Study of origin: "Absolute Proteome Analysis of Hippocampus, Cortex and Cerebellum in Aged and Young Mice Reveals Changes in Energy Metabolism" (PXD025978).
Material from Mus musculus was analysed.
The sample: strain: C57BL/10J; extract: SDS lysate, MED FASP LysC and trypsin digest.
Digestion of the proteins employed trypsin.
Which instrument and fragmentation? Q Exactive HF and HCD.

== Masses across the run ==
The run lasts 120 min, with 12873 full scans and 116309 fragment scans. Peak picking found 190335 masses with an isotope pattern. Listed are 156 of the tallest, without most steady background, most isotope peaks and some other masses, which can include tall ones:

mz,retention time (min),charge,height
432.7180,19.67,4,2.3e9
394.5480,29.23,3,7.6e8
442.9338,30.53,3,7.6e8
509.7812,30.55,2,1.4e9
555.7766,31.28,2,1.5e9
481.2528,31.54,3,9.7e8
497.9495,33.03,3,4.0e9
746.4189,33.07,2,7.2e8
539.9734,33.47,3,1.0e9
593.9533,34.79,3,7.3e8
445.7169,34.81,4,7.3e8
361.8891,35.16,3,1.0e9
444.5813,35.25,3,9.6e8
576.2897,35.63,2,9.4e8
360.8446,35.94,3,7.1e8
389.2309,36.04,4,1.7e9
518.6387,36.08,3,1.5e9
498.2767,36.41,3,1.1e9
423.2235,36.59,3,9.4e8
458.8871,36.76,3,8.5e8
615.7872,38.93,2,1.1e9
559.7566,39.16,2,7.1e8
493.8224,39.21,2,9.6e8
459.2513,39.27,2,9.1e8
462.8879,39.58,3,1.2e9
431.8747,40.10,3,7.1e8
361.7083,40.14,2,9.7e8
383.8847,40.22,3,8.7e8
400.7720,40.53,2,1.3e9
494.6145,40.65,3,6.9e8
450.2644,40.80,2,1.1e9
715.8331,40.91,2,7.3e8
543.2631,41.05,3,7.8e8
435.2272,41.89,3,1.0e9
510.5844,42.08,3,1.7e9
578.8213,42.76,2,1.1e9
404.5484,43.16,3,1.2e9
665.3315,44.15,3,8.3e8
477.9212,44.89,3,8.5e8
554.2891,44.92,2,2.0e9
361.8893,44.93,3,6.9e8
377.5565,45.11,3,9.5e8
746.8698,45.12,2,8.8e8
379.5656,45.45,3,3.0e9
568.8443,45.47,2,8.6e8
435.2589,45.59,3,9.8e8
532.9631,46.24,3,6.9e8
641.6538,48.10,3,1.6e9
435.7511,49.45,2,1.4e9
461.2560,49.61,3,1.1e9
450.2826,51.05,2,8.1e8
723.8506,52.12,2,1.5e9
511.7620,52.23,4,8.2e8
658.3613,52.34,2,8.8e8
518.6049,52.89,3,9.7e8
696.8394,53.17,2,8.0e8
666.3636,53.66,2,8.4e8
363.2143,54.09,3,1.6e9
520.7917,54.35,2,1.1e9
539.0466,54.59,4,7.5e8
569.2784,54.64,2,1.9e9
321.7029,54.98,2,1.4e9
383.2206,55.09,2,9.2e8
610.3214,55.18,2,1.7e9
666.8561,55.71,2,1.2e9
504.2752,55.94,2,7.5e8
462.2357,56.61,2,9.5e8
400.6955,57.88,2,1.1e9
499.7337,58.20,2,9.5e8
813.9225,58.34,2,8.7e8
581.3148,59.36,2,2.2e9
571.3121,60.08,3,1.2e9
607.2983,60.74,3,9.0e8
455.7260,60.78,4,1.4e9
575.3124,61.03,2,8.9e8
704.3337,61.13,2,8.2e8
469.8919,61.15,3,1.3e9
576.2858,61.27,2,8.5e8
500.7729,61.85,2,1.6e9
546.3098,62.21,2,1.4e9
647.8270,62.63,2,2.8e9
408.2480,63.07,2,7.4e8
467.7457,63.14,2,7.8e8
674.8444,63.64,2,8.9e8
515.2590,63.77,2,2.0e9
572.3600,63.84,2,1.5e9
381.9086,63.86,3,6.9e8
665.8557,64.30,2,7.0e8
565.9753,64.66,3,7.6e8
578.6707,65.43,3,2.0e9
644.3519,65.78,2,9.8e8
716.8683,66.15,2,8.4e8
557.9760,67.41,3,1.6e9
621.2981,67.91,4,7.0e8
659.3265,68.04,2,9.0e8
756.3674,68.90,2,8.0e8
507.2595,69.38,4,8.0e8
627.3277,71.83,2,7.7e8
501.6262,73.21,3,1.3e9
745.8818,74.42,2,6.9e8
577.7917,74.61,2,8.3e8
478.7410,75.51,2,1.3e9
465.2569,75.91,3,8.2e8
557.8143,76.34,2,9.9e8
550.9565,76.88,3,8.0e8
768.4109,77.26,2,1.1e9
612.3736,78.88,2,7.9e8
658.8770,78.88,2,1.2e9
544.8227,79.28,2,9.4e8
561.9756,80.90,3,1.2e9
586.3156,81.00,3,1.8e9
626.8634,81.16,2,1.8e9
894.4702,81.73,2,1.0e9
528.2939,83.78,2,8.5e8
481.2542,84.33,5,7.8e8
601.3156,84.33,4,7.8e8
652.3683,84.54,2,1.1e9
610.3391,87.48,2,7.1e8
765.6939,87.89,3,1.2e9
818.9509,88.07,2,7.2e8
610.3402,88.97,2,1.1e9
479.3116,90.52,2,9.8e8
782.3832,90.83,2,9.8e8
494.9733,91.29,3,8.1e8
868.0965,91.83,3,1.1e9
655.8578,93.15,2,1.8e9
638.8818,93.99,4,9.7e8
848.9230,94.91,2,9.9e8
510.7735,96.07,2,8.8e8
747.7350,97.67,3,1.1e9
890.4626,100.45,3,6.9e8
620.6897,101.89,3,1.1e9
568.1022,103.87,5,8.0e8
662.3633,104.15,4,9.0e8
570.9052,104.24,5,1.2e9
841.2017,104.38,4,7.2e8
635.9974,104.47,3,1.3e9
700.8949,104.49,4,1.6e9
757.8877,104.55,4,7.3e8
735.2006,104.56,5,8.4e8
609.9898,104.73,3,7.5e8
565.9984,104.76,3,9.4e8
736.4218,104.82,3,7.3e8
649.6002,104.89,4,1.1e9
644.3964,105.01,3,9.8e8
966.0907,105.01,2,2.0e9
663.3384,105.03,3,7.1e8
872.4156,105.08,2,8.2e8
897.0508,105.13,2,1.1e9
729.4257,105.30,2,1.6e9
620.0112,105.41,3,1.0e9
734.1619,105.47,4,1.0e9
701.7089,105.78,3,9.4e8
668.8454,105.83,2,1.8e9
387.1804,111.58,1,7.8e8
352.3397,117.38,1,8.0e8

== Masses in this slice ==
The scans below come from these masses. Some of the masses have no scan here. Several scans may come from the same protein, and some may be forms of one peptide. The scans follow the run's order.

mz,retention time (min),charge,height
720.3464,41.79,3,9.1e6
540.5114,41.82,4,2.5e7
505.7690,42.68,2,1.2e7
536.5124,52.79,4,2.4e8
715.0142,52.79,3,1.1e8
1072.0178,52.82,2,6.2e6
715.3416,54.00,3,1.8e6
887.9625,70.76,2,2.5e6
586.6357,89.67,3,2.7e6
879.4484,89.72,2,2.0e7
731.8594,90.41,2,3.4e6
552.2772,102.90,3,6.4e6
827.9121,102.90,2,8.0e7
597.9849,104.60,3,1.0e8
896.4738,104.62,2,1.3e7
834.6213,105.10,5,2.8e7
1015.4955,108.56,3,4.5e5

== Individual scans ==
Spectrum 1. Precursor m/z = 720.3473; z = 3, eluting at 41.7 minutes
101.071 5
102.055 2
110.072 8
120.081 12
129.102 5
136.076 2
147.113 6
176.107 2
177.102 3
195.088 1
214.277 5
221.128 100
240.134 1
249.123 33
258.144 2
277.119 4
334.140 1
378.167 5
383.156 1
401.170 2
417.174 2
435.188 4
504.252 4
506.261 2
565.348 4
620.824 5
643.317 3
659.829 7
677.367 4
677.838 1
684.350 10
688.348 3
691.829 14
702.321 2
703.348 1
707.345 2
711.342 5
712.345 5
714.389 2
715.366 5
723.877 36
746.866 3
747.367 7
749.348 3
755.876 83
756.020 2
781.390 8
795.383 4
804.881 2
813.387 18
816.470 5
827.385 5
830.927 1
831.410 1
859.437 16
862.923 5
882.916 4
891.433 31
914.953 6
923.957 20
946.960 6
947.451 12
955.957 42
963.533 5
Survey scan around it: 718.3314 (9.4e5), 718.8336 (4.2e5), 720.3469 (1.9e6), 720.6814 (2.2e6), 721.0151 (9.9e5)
Sequence: TFEGVDPQNTSM[+15.9949]RDVYRK [very strong]
Source protein: Rab GDP dissociation inhibitor alpha (Gdi1, P50396)
Fragment assignments:
- y1, 147.113
- y4, 565.348
- y10^2+, 643.317
- y11^2+, 707.345
- y12^2+, 755.876
- y13^2+, 813.387
- y14^2+, 862.923
- y15^2+, 891.433
- y16^2+, 955.957
- b2, 249.123
- b3, 378.167
- b4, 435.188
- y1-H2O, 129.102
- y12-CH4SO^2+, 723.877
- y12-H2O^2+, 746.866
- y12-NH3^2+, 747.367
- y13-CH4SO^2+, 781.390
- y13-NH3^2+, 804.881
- y14-CH4SO^2+, 830.927
- y15-CH4SO^2+, 859.437
- y15-NH3^2+, 882.916
- y16-CH4SO^2+, 923.957
- y16-H2O^2+, 946.960
- y16-NH3^2+, 947.451
- b4-H2O, 417.174
- a2, 221.128
- internal FE, 277.119
- internal FEG, 334.140
- internal EGVD, 401.170
- Imm-Q, 101.071
- Imm-E, 102.055
- Imm-F, 120.081
- Imm-Y, 136.076

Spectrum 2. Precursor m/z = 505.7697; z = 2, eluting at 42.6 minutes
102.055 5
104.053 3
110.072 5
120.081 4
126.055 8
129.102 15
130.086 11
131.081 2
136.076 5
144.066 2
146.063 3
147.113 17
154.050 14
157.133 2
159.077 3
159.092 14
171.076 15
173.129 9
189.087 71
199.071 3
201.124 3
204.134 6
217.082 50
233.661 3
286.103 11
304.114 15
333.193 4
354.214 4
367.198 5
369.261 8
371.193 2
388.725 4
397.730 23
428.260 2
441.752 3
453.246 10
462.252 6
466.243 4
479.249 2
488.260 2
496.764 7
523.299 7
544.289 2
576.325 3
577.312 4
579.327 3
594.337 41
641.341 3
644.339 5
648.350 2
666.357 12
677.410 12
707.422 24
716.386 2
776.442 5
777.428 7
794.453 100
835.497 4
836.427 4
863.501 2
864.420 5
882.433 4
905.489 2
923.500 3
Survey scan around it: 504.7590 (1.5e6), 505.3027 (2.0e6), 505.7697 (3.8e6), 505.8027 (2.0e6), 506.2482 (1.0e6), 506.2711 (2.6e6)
Sequence: SESLARYGK [very strong]
Source protein: Rab GDP dissociation inhibitor alpha (Gdi1, P50396) (or a close relative)
Fragment assignments:
- y1, 147.113
- y2, 204.134
- y3, 367.198
- y4, 523.299
- y5, 594.337
- y6, 707.422
- y6^2+, 354.214
- y7, 794.453
- y7^2+, 397.730
- y8, 923.500
- y8^2+, 462.252
- b2, 217.082
- b3, 304.114
- b6, 644.339
- b8, 864.420
- y1-H2O, 129.102
- y1-NH3, 130.086
- y5-NH3, 577.312
- y7-H2O, 776.442
- y7-NH3, 777.428
- y7-H2O^2+, 388.725
- y8-H2O, 905.489
- y8-H2O^2+, 453.246
- b2-H2O, 199.071
- b3-H2O, 286.103
- a2, 189.087
- a8, 836.427
- parent-H2O^2+, 496.764
- internal SL-CO, 173.129
- internal SL, 201.124
- internal SLAR, 428.260
- Imm-E, 102.055
- Imm-Y, 136.076

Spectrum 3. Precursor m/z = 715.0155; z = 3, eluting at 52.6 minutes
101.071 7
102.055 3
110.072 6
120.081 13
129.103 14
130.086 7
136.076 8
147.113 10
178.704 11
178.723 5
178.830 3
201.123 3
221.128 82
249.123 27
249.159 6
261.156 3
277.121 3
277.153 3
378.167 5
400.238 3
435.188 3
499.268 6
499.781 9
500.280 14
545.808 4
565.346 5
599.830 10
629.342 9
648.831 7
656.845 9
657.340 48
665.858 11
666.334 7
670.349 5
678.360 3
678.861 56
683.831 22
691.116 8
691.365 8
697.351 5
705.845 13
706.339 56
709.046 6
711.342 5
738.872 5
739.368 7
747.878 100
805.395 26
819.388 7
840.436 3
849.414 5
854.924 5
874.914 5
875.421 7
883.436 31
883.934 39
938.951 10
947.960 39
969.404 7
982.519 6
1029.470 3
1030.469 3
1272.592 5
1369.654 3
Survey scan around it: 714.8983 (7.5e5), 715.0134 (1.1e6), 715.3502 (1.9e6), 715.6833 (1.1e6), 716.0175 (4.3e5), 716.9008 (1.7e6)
Relative to scan 1, this peptide measures about 16.00 Da lighter. Shared peaks include that scan's b2, b3, b4, y1 and y4. Shifted by that mass, divided by the ion's charge: scan 1's y12^2+ to 747.878, y13^2+ to 805.395, y14^2+ to 854.924, y15^2+ to 883.436, y16^2+ to 947.960.
Sequence: TFEGVDPQNTSMRDVYRK [strong]
Source protein: Rab GDP dissociation inhibitor alpha (Gdi1, P50396)
Fragment assignments:
- y1, 147.113
- y4, 565.346
- y12^2+, 747.878
- y13^2+, 805.395
- y14^2+, 854.924
- y15^2+, 883.436
- y16^2+, 947.960
- b2, 249.123
- b3, 378.167
- b4, 435.188
- y1-H2O, 129.103
- y1-NH3, 130.086
- y12-H2O^2+, 738.872
- y12-NH3^2+, 739.368
- y16-H2O^2+, 938.951
- a2, 221.128
- internal FE, 277.121
- Imm-Q, 101.071
- Imm-E, 102.055
- Imm-F, 120.081
- Imm-Y, 136.076
- y15^2+ isotope, 883.934

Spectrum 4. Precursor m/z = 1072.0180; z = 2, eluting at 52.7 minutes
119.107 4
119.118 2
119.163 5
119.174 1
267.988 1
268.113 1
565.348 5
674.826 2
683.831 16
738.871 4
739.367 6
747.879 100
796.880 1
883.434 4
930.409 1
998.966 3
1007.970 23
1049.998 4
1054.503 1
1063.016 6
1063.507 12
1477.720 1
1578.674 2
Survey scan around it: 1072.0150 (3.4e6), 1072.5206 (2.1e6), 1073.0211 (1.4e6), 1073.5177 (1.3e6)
Same neutral mass as scan 3, at another charge and at about the same time. Recurring here: scan 3's y4, y12^2+ and y15^2+.
Sequence: TFEGVDPQNTSMRDVYRK [weak]
Source protein: Rab GDP dissociation inhibitor alpha (Gdi1, P50396), if the peptide is right
Fragment assignments:
- y4, 565.348
- y12^2+, 747.879
- y15^2+, 883.434
- b14, 1578.674
- b17^2+, 998.966
- y12-NH3, 1477.720
- y12-H2O^2+, 738.871
- y12-NH3^2+, 739.367
- y13-NH3^2+, 796.880
- parent-H2O^2+, 1063.016
- parent-NH3^2+, 1063.507

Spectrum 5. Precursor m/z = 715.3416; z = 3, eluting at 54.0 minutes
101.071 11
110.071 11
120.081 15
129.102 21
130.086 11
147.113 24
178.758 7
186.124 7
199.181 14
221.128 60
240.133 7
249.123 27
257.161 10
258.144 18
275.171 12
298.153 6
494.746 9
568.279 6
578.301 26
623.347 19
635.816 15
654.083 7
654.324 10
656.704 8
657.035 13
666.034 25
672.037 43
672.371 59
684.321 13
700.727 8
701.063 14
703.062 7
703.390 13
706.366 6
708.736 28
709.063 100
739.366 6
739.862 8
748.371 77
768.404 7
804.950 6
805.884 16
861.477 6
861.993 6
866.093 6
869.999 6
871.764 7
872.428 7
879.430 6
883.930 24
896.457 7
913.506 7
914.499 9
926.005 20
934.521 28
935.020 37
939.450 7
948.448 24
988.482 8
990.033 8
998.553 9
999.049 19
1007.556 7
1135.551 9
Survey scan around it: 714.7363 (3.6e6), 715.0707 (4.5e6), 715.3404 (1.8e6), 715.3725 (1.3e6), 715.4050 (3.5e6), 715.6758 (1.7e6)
Against scan 3, the neutral mass is about 0.98 Da heavier. The peaks in common include scan 3's b2 and y1. Shifted by that mass, divided by the ion's charge: that scan's y12^2+ to 748.371, y13^2+ to 805.884, y15^2+ to 883.930, y16^2+ to 948.448.
Sequence: TFEGVDPQN[+0.9840]TSMRDVYRK [strong]
Source protein: Rab GDP dissociation inhibitor alpha (Gdi1, P50396)
Fragment assignments:
- y1, 147.113
- y9^2+, 578.301
- y10^2+, 635.816
- y12^2+, 748.371
- y13^2+, 805.884
- y15^2+, 883.930
- y16^2+, 948.448
- b2, 249.123
- y1-H2O, 129.102
- y1-NH3, 130.086
- y12-H2O^2+, 739.366
- y12-NH3^2+, 739.862
- y16-H2O^2+, 939.450
- a2, 221.128
- Imm-Q, 101.071
- Imm-F, 120.081

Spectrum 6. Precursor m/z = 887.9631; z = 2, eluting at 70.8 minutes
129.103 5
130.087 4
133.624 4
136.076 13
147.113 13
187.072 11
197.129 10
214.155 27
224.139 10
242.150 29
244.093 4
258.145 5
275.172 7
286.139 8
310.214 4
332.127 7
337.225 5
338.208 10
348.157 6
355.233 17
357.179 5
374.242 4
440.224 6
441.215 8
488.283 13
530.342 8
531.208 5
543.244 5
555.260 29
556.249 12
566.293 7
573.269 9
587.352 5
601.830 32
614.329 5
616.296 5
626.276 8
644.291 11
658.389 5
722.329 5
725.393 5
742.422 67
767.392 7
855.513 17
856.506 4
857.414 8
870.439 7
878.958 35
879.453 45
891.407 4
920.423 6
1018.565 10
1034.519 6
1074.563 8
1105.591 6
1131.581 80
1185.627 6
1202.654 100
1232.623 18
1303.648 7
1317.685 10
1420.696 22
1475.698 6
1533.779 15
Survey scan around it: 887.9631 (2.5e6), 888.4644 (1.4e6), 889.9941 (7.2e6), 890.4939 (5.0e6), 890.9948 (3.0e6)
Sequence: QLICDPSYIPDRVQK [very strong]
Source protein: Rab GDP dissociation inhibitor alpha (Gdi1, P50396)
Fragment assignments:
- y1, 147.113
- y2, 275.172
- y3, 374.242
- y4, 530.342
- y6, 742.422
- y7, 855.513
- y8, 1018.565
- y9, 1105.591
- y10, 1202.654
- y10^2+, 601.830
- y11, 1317.685
- y12, 1420.696
- y13, 1533.779
- y13^2+, 767.392
- b2, 242.150
- b3, 355.233
- b5, 573.269
- b8, 920.423
- y1-H2O, 129.103
- y1-NH3, 130.087
- y2-NH3, 258.145
- y6-NH3, 725.393
- y10-NH3, 1185.627
- b2-H2O, 224.139
- b3-H2O, 337.225
- b3-NH3, 338.208
- b4-NH3, 441.215
- b5-H2O, 555.260
- b5-NH3, 556.249
- a2, 214.155
- parent-H2O^2+, 878.958
- parent-NH3^2+, 879.453
- internal ICD, 332.127
- internal PSY, 348.157
- Imm-Y, 136.076

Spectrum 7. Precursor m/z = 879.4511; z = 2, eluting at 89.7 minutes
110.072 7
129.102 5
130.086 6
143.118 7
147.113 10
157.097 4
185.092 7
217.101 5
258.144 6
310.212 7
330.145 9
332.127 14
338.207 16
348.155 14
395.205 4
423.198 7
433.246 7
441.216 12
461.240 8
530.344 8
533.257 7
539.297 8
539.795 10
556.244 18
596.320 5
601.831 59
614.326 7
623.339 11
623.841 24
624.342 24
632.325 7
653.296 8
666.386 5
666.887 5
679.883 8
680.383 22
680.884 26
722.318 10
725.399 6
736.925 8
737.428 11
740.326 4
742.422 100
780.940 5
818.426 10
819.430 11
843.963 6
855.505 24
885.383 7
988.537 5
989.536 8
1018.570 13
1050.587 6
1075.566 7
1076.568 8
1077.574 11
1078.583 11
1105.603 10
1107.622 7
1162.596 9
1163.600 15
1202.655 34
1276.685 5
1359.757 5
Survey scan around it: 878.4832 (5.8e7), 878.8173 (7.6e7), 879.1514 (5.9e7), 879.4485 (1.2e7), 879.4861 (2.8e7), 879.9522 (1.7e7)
Relative to scan 6, this peptide measures about 17.02 Da lighter. Shared peaks include scan 6's y1, y4, y6, y7, y8, y9, y10 and y10^2+. Moved by the same mass: that scan's b3 to 338.207, b5 to 556.244.
Sequence: [-17.0265]-QLICDPSYIPDRVQK [very strong]
Source protein: Rab GDP dissociation inhibitor alpha (Gdi1, P50396)
Fragment assignments:
- y1, 147.113
- y4, 530.344
- y6, 742.422
- y7, 855.505
- y8, 1018.570
- y9, 1105.603
- y10, 1202.655
- y10^2+, 601.831
- b3, 338.207
- b4, 441.216
- b5, 556.244
- b6, 653.296
- b7, 740.326
- y1-H2O, 129.102
- y1-NH3, 130.086
- y2-NH3, 258.144
- y6-NH3, 725.399
- b7-H2O, 722.318
- b8-H2O, 885.383
- a3, 310.212
- internal PS-CO, 157.097
- internal PS, 185.092
- internal IC, 217.101
- internal PSY-H2O, 330.145
- internal ICD, 332.127
- internal PSY, 348.155
- internal PSYI, 461.240
Probable co-eluting peptide: AVDHINSRIAPALISSGISVVEQEK/3 at m/z 878.48, with b4 423.198, y4 533.257, y5 632.325, y7 818.426, y9 988.537, y10 1075.566, b10 1077.574, y11 1162.596

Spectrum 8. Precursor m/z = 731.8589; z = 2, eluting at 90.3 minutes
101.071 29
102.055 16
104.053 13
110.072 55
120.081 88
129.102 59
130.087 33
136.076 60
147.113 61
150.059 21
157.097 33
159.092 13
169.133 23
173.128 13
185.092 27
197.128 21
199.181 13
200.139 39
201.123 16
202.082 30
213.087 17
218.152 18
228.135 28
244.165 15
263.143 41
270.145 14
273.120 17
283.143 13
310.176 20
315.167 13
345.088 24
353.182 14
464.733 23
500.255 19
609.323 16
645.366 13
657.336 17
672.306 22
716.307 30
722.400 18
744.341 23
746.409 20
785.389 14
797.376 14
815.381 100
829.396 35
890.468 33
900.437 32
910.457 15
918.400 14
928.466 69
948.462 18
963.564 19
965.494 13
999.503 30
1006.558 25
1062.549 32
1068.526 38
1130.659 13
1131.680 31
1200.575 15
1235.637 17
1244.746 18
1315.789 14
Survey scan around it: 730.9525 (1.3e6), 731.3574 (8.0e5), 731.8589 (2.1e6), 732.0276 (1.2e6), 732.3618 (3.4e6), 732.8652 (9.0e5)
Sequence: VPSTETEALASNLM [very strong]
Source protein: Rab GDP dissociation inhibitor alpha (Gdi1, P50396)
Fragment assignments:
- y1, 150.059
- y2, 263.143
- b2, 197.128
- b7, 744.341
- b8, 815.381
- b9, 928.466
- b10, 999.503
- b12, 1200.575
- b8-H2O, 797.376
- b9-H2O, 910.457
- b11-H2O, 1068.526
- a2, 169.133
- internal ASN, 273.120
- internal SNL, 315.167
- Imm-E, 102.055
- Imm-M, 104.053

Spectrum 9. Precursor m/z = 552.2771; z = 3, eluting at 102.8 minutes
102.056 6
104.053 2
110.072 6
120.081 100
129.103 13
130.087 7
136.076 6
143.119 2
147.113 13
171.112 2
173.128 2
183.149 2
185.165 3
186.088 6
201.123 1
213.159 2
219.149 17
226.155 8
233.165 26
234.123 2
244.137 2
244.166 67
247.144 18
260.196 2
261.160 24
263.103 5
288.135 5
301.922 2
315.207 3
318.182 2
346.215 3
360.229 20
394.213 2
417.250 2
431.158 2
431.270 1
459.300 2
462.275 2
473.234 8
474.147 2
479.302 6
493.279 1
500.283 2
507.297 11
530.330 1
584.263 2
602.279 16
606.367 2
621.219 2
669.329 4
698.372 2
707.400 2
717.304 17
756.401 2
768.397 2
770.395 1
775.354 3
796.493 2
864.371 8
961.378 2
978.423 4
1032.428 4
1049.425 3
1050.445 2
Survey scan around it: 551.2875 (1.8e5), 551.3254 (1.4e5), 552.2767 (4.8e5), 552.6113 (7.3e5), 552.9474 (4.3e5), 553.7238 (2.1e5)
Sequence: FLVFVANFDENDPK [very strong]
Source protein: Rab GDP dissociation inhibitor alpha (Gdi1, P50396)
Fragment assignments:
- y1, 147.113
- y2, 244.166
- y4, 473.234
- y5, 602.279
- y6, 717.304
- y7, 864.371
- y8, 978.423
- b2, 261.160
- b3, 360.229
- b4, 507.297
- b5, 606.367
- y1-H2O, 129.103
- y1-NH3, 130.087
- y2-H2O, 226.155
- y5-H2O, 584.263
- y8-NH3, 961.378
- y9-NH3, 1032.428
- a2, 233.165
- a4, 479.302
- internal VA-CO, 143.119
- internal VA, 171.112
- internal LV-CO, 185.165
- internal AN, 186.088
- internal LV, 213.159
- internal VF-CO, 219.149
- internal VF, 247.144
- internal FD, 263.103
- internal FVA, 318.182
- internal VFV, 346.215
- internal VFVA, 417.250
- internal LVFV, 459.300
- internal DEND, 474.147
- Imm-E, 102.056
- Imm-F, 120.081

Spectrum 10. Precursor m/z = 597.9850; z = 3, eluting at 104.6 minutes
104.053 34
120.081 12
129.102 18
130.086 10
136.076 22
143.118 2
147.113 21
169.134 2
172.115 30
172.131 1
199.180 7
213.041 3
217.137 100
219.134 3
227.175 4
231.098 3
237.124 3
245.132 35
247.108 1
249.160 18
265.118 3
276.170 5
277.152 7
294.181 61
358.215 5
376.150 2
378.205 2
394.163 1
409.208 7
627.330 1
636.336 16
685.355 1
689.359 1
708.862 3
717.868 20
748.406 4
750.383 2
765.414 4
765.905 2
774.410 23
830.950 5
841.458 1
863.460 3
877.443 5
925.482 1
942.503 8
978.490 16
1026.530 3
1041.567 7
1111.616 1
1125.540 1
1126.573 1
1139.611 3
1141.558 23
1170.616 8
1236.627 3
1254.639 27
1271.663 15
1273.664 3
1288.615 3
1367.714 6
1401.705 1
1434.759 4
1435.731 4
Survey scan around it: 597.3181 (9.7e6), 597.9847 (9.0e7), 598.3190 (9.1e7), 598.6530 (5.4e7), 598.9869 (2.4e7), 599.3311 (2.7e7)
Sequence: MLLYTEVTRYLDFK [very strong]
Source protein: Rab GDP dissociation inhibitor alpha (Gdi1, P50396)
Fragment assignments:
- y1, 147.113
- y2, 294.181
- y3, 409.208
- y5, 685.355
- y6, 841.458
- y7, 942.503
- y8, 1041.567
- y9, 1170.616
- y10, 1271.663
- y10^2+, 636.336
- y11^2+, 717.868
- y12^2+, 774.410
- y13^2+, 830.950
- b2, 245.132
- b3, 358.215
- y1-H2O, 129.102
- y1-NH3, 130.086
- y2-H2O, 276.170
- y2-NH3, 277.152
- y7-NH3, 925.482
- y10-NH3, 1254.639
- y10-H2O^2+, 627.330
- y11-H2O^2+, 708.862
- a2, 217.137
- internal LL-CO, 199.180
- internal LL, 227.175
- internal TE, 231.098
- internal YT-CO, 237.124
- internal YT-H2O, 247.108
- internal YT, 265.118
- internal YTE-H2O, 376.150
- internal LYT, 378.205
- internal YTE, 394.163
- Imm-M, 104.053
- Imm-F, 120.081
- Imm-Y, 136.076

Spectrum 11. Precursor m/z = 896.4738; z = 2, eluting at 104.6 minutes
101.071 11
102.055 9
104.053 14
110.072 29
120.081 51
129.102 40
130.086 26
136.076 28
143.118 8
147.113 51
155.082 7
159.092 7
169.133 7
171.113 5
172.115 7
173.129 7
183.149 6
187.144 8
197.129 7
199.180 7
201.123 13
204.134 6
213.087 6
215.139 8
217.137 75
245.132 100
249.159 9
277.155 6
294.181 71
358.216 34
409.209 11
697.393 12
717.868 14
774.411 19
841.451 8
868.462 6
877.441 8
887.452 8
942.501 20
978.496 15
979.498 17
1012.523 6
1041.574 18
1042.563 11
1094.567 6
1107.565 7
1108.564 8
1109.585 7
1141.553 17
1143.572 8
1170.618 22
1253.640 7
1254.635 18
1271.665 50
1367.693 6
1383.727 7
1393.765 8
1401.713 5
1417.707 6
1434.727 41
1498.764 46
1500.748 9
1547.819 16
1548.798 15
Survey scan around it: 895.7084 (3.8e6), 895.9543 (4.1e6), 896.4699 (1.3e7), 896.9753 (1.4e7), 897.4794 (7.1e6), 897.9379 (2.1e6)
The same neutral mass as scan 10, in a different charge state and at about the same time. The peaks in common include that scan's y3, y6, y7, y8, y9, y10, y11^2+ and y12^2+.
Sequence: MLLYTEVTRYLDFK [very strong]
Source protein: Rab GDP dissociation inhibitor alpha (Gdi1, P50396)
Fragment assignments:
- y1, 147.113
- y2, 294.181
- y3, 409.209
- y6, 841.451
- y7, 942.501
- y8, 1041.574
- y9, 1170.618
- y10, 1271.665
- y11, 1434.727
- y11^2+, 717.868
- y12, 1547.819
- y12^2+, 774.411
- b2, 245.132
- b3, 358.216
- b11, 1383.727
- b12, 1498.764
- y1-H2O, 129.102
- y1-NH3, 130.086
- y2-NH3, 277.155
- y10-NH3, 1254.635
- y11-NH3, 1417.707
- a2, 217.137
- internal VT-CO, 173.129
- internal VT, 201.123
- Imm-E, 102.055
- Imm-M, 104.053
- Imm-F, 120.081
- Imm-Y, 136.076

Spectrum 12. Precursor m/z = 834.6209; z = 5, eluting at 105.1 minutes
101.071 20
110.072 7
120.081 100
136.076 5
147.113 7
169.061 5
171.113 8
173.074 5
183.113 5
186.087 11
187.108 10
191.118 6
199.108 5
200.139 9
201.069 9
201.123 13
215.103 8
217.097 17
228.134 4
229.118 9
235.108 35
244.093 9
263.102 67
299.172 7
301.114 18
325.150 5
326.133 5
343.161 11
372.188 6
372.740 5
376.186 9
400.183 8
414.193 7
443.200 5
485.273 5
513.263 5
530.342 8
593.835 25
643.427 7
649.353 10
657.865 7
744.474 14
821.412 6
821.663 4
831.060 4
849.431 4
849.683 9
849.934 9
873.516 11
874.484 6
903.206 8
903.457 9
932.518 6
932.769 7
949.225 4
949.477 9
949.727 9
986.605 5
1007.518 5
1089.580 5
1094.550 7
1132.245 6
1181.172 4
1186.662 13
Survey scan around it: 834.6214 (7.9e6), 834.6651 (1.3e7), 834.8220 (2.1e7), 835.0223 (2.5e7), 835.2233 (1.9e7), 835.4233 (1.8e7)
Sequence: FDLGQDVIDFTGHALALYRTDDYLDQPCLETINRIK [strong]
Source protein: Rab GDP dissociation inhibitor alpha (Gdi1, P50396)
Fragment assignments:
- y1, 147.113
- y4, 530.342
- y5, 643.427
- y6, 744.474
- y6^2+, 372.740
- y7, 873.516
- y8, 986.605
- y10, 1186.662
- y10^2+, 593.835
- y11^2+, 657.865
- y28^3+, 1094.550
- y29^3+, 1132.245
- b2, 263.102
- b3, 376.186
- y3-NH3^2+, 200.139
- y11-NH3^2+, 649.353
- a2, 235.108
- internal LG, 171.113
- internal PC-CO, 173.074
- internal GQ, 186.087
- internal DV-CO, 187.108
- internal PC, 201.069
- internal DL-CO, 201.123
- internal DV, 215.103
- internal IN, 228.134
- internal DL, 229.118
- internal QD, 244.093
- internal LGQ, 299.172
- internal GQD, 301.114
- internal QDV, 343.161
- internal GQDV, 400.183
- Imm-Q, 101.071
- Imm-H, 110.072
- Imm-F, 120.081
- Imm-Y, 136.076

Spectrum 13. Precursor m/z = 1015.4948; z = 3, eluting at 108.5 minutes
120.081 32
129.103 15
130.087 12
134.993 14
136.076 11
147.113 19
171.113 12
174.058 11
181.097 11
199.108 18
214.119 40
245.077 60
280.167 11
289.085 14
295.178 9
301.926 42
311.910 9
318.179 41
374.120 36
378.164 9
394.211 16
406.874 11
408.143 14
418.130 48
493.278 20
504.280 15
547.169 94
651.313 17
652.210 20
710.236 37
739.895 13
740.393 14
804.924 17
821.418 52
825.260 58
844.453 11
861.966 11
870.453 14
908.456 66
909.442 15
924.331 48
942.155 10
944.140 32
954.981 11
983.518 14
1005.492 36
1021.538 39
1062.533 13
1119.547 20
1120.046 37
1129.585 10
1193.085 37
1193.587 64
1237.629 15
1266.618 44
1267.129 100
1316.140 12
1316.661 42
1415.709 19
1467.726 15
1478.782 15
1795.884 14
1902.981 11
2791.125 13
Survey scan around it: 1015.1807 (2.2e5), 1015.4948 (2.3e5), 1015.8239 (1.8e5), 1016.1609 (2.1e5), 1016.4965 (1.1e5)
Sequence: [+42.0106]-MDEEYDVIVLGTGLTECILSGIM[+15.9949]SVNGK [very strong]
Source protein: Rab GDP dissociation inhibitor alpha (Gdi1, P50396)
Fragment assignments:
- y1, 147.113
- y3, 318.179
- y5, 504.280
- y6, 651.313
- y8, 821.418
- y9, 908.456
- y10, 1021.538
- y12, 1237.629
- y14, 1467.726
- y18, 1795.884
- y19^2+, 954.981
- b1, 174.058
- b2, 289.085
- b3, 418.130
- b4, 547.169
- b5, 710.236
- b6, 825.260
- b7, 924.331
- y1-H2O, 129.103
- y1-NH3, 130.087
- y9-CH4SO, 844.453
- internal DEE, 374.120
- internal YDV, 378.164
- internal EYD, 408.143
- Imm-Y, 136.076

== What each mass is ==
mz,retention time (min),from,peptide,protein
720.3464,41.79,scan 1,TFEGVDPQNTSM[+15.9949]RDVYRK,Gdi1
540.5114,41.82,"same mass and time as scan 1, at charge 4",TFEGVDPQNTSM[+15.9949]RDVYRK,Gdi1
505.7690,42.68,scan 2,SESLARYGK,Gdi1 (or a close relative)
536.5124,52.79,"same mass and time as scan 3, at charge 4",TFEGVDPQNTSMRDVYRK,Gdi1
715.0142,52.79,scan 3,TFEGVDPQNTSMRDVYRK,Gdi1
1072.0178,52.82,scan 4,TFEGVDPQNTSMRDVYRK (uncertain),"Gdi1, if the peptide is right"
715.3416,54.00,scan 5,TFEGVDPQN[+0.9840]TSMRDVYRK,Gdi1
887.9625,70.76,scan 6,QLICDPSYIPDRVQK,Gdi1
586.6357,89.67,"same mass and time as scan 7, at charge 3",[-17.0265]-QLICDPSYIPDRVQK,Gdi1
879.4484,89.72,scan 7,[-17.0265]-QLICDPSYIPDRVQK,Gdi1
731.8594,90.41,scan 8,VPSTETEALASNLM,Gdi1
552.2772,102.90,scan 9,FLVFVANFDENDPK,Gdi1
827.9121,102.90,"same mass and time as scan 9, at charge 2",FLVFVANFDENDPK,Gdi1
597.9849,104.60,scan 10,MLLYTEVTRYLDFK,Gdi1
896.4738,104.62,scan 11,MLLYTEVTRYLDFK,Gdi1
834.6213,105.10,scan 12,FDLGQDVIDFTGHALALYRTDDYLDQPCLETINRIK,Gdi1
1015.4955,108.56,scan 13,[+42.0106]-MDEEYDVIVLGTGLTECILSGIM[+15.9949]SVNGK,Gdi1

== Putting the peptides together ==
- Scans 1, 2, 3, 5, 6, 7, 8, 9, 10, 11, 12 and 13: 8 peptides of Rab GDP dissociation inhibitor alpha (Gdi1, P50396). These scans cover residues 1-28, 90-103, 119-132, 143-210, 213-221 and 279-293 of its 447 residues. 1 of the peptides could also come from a close relative. Scan 4 may belong here too.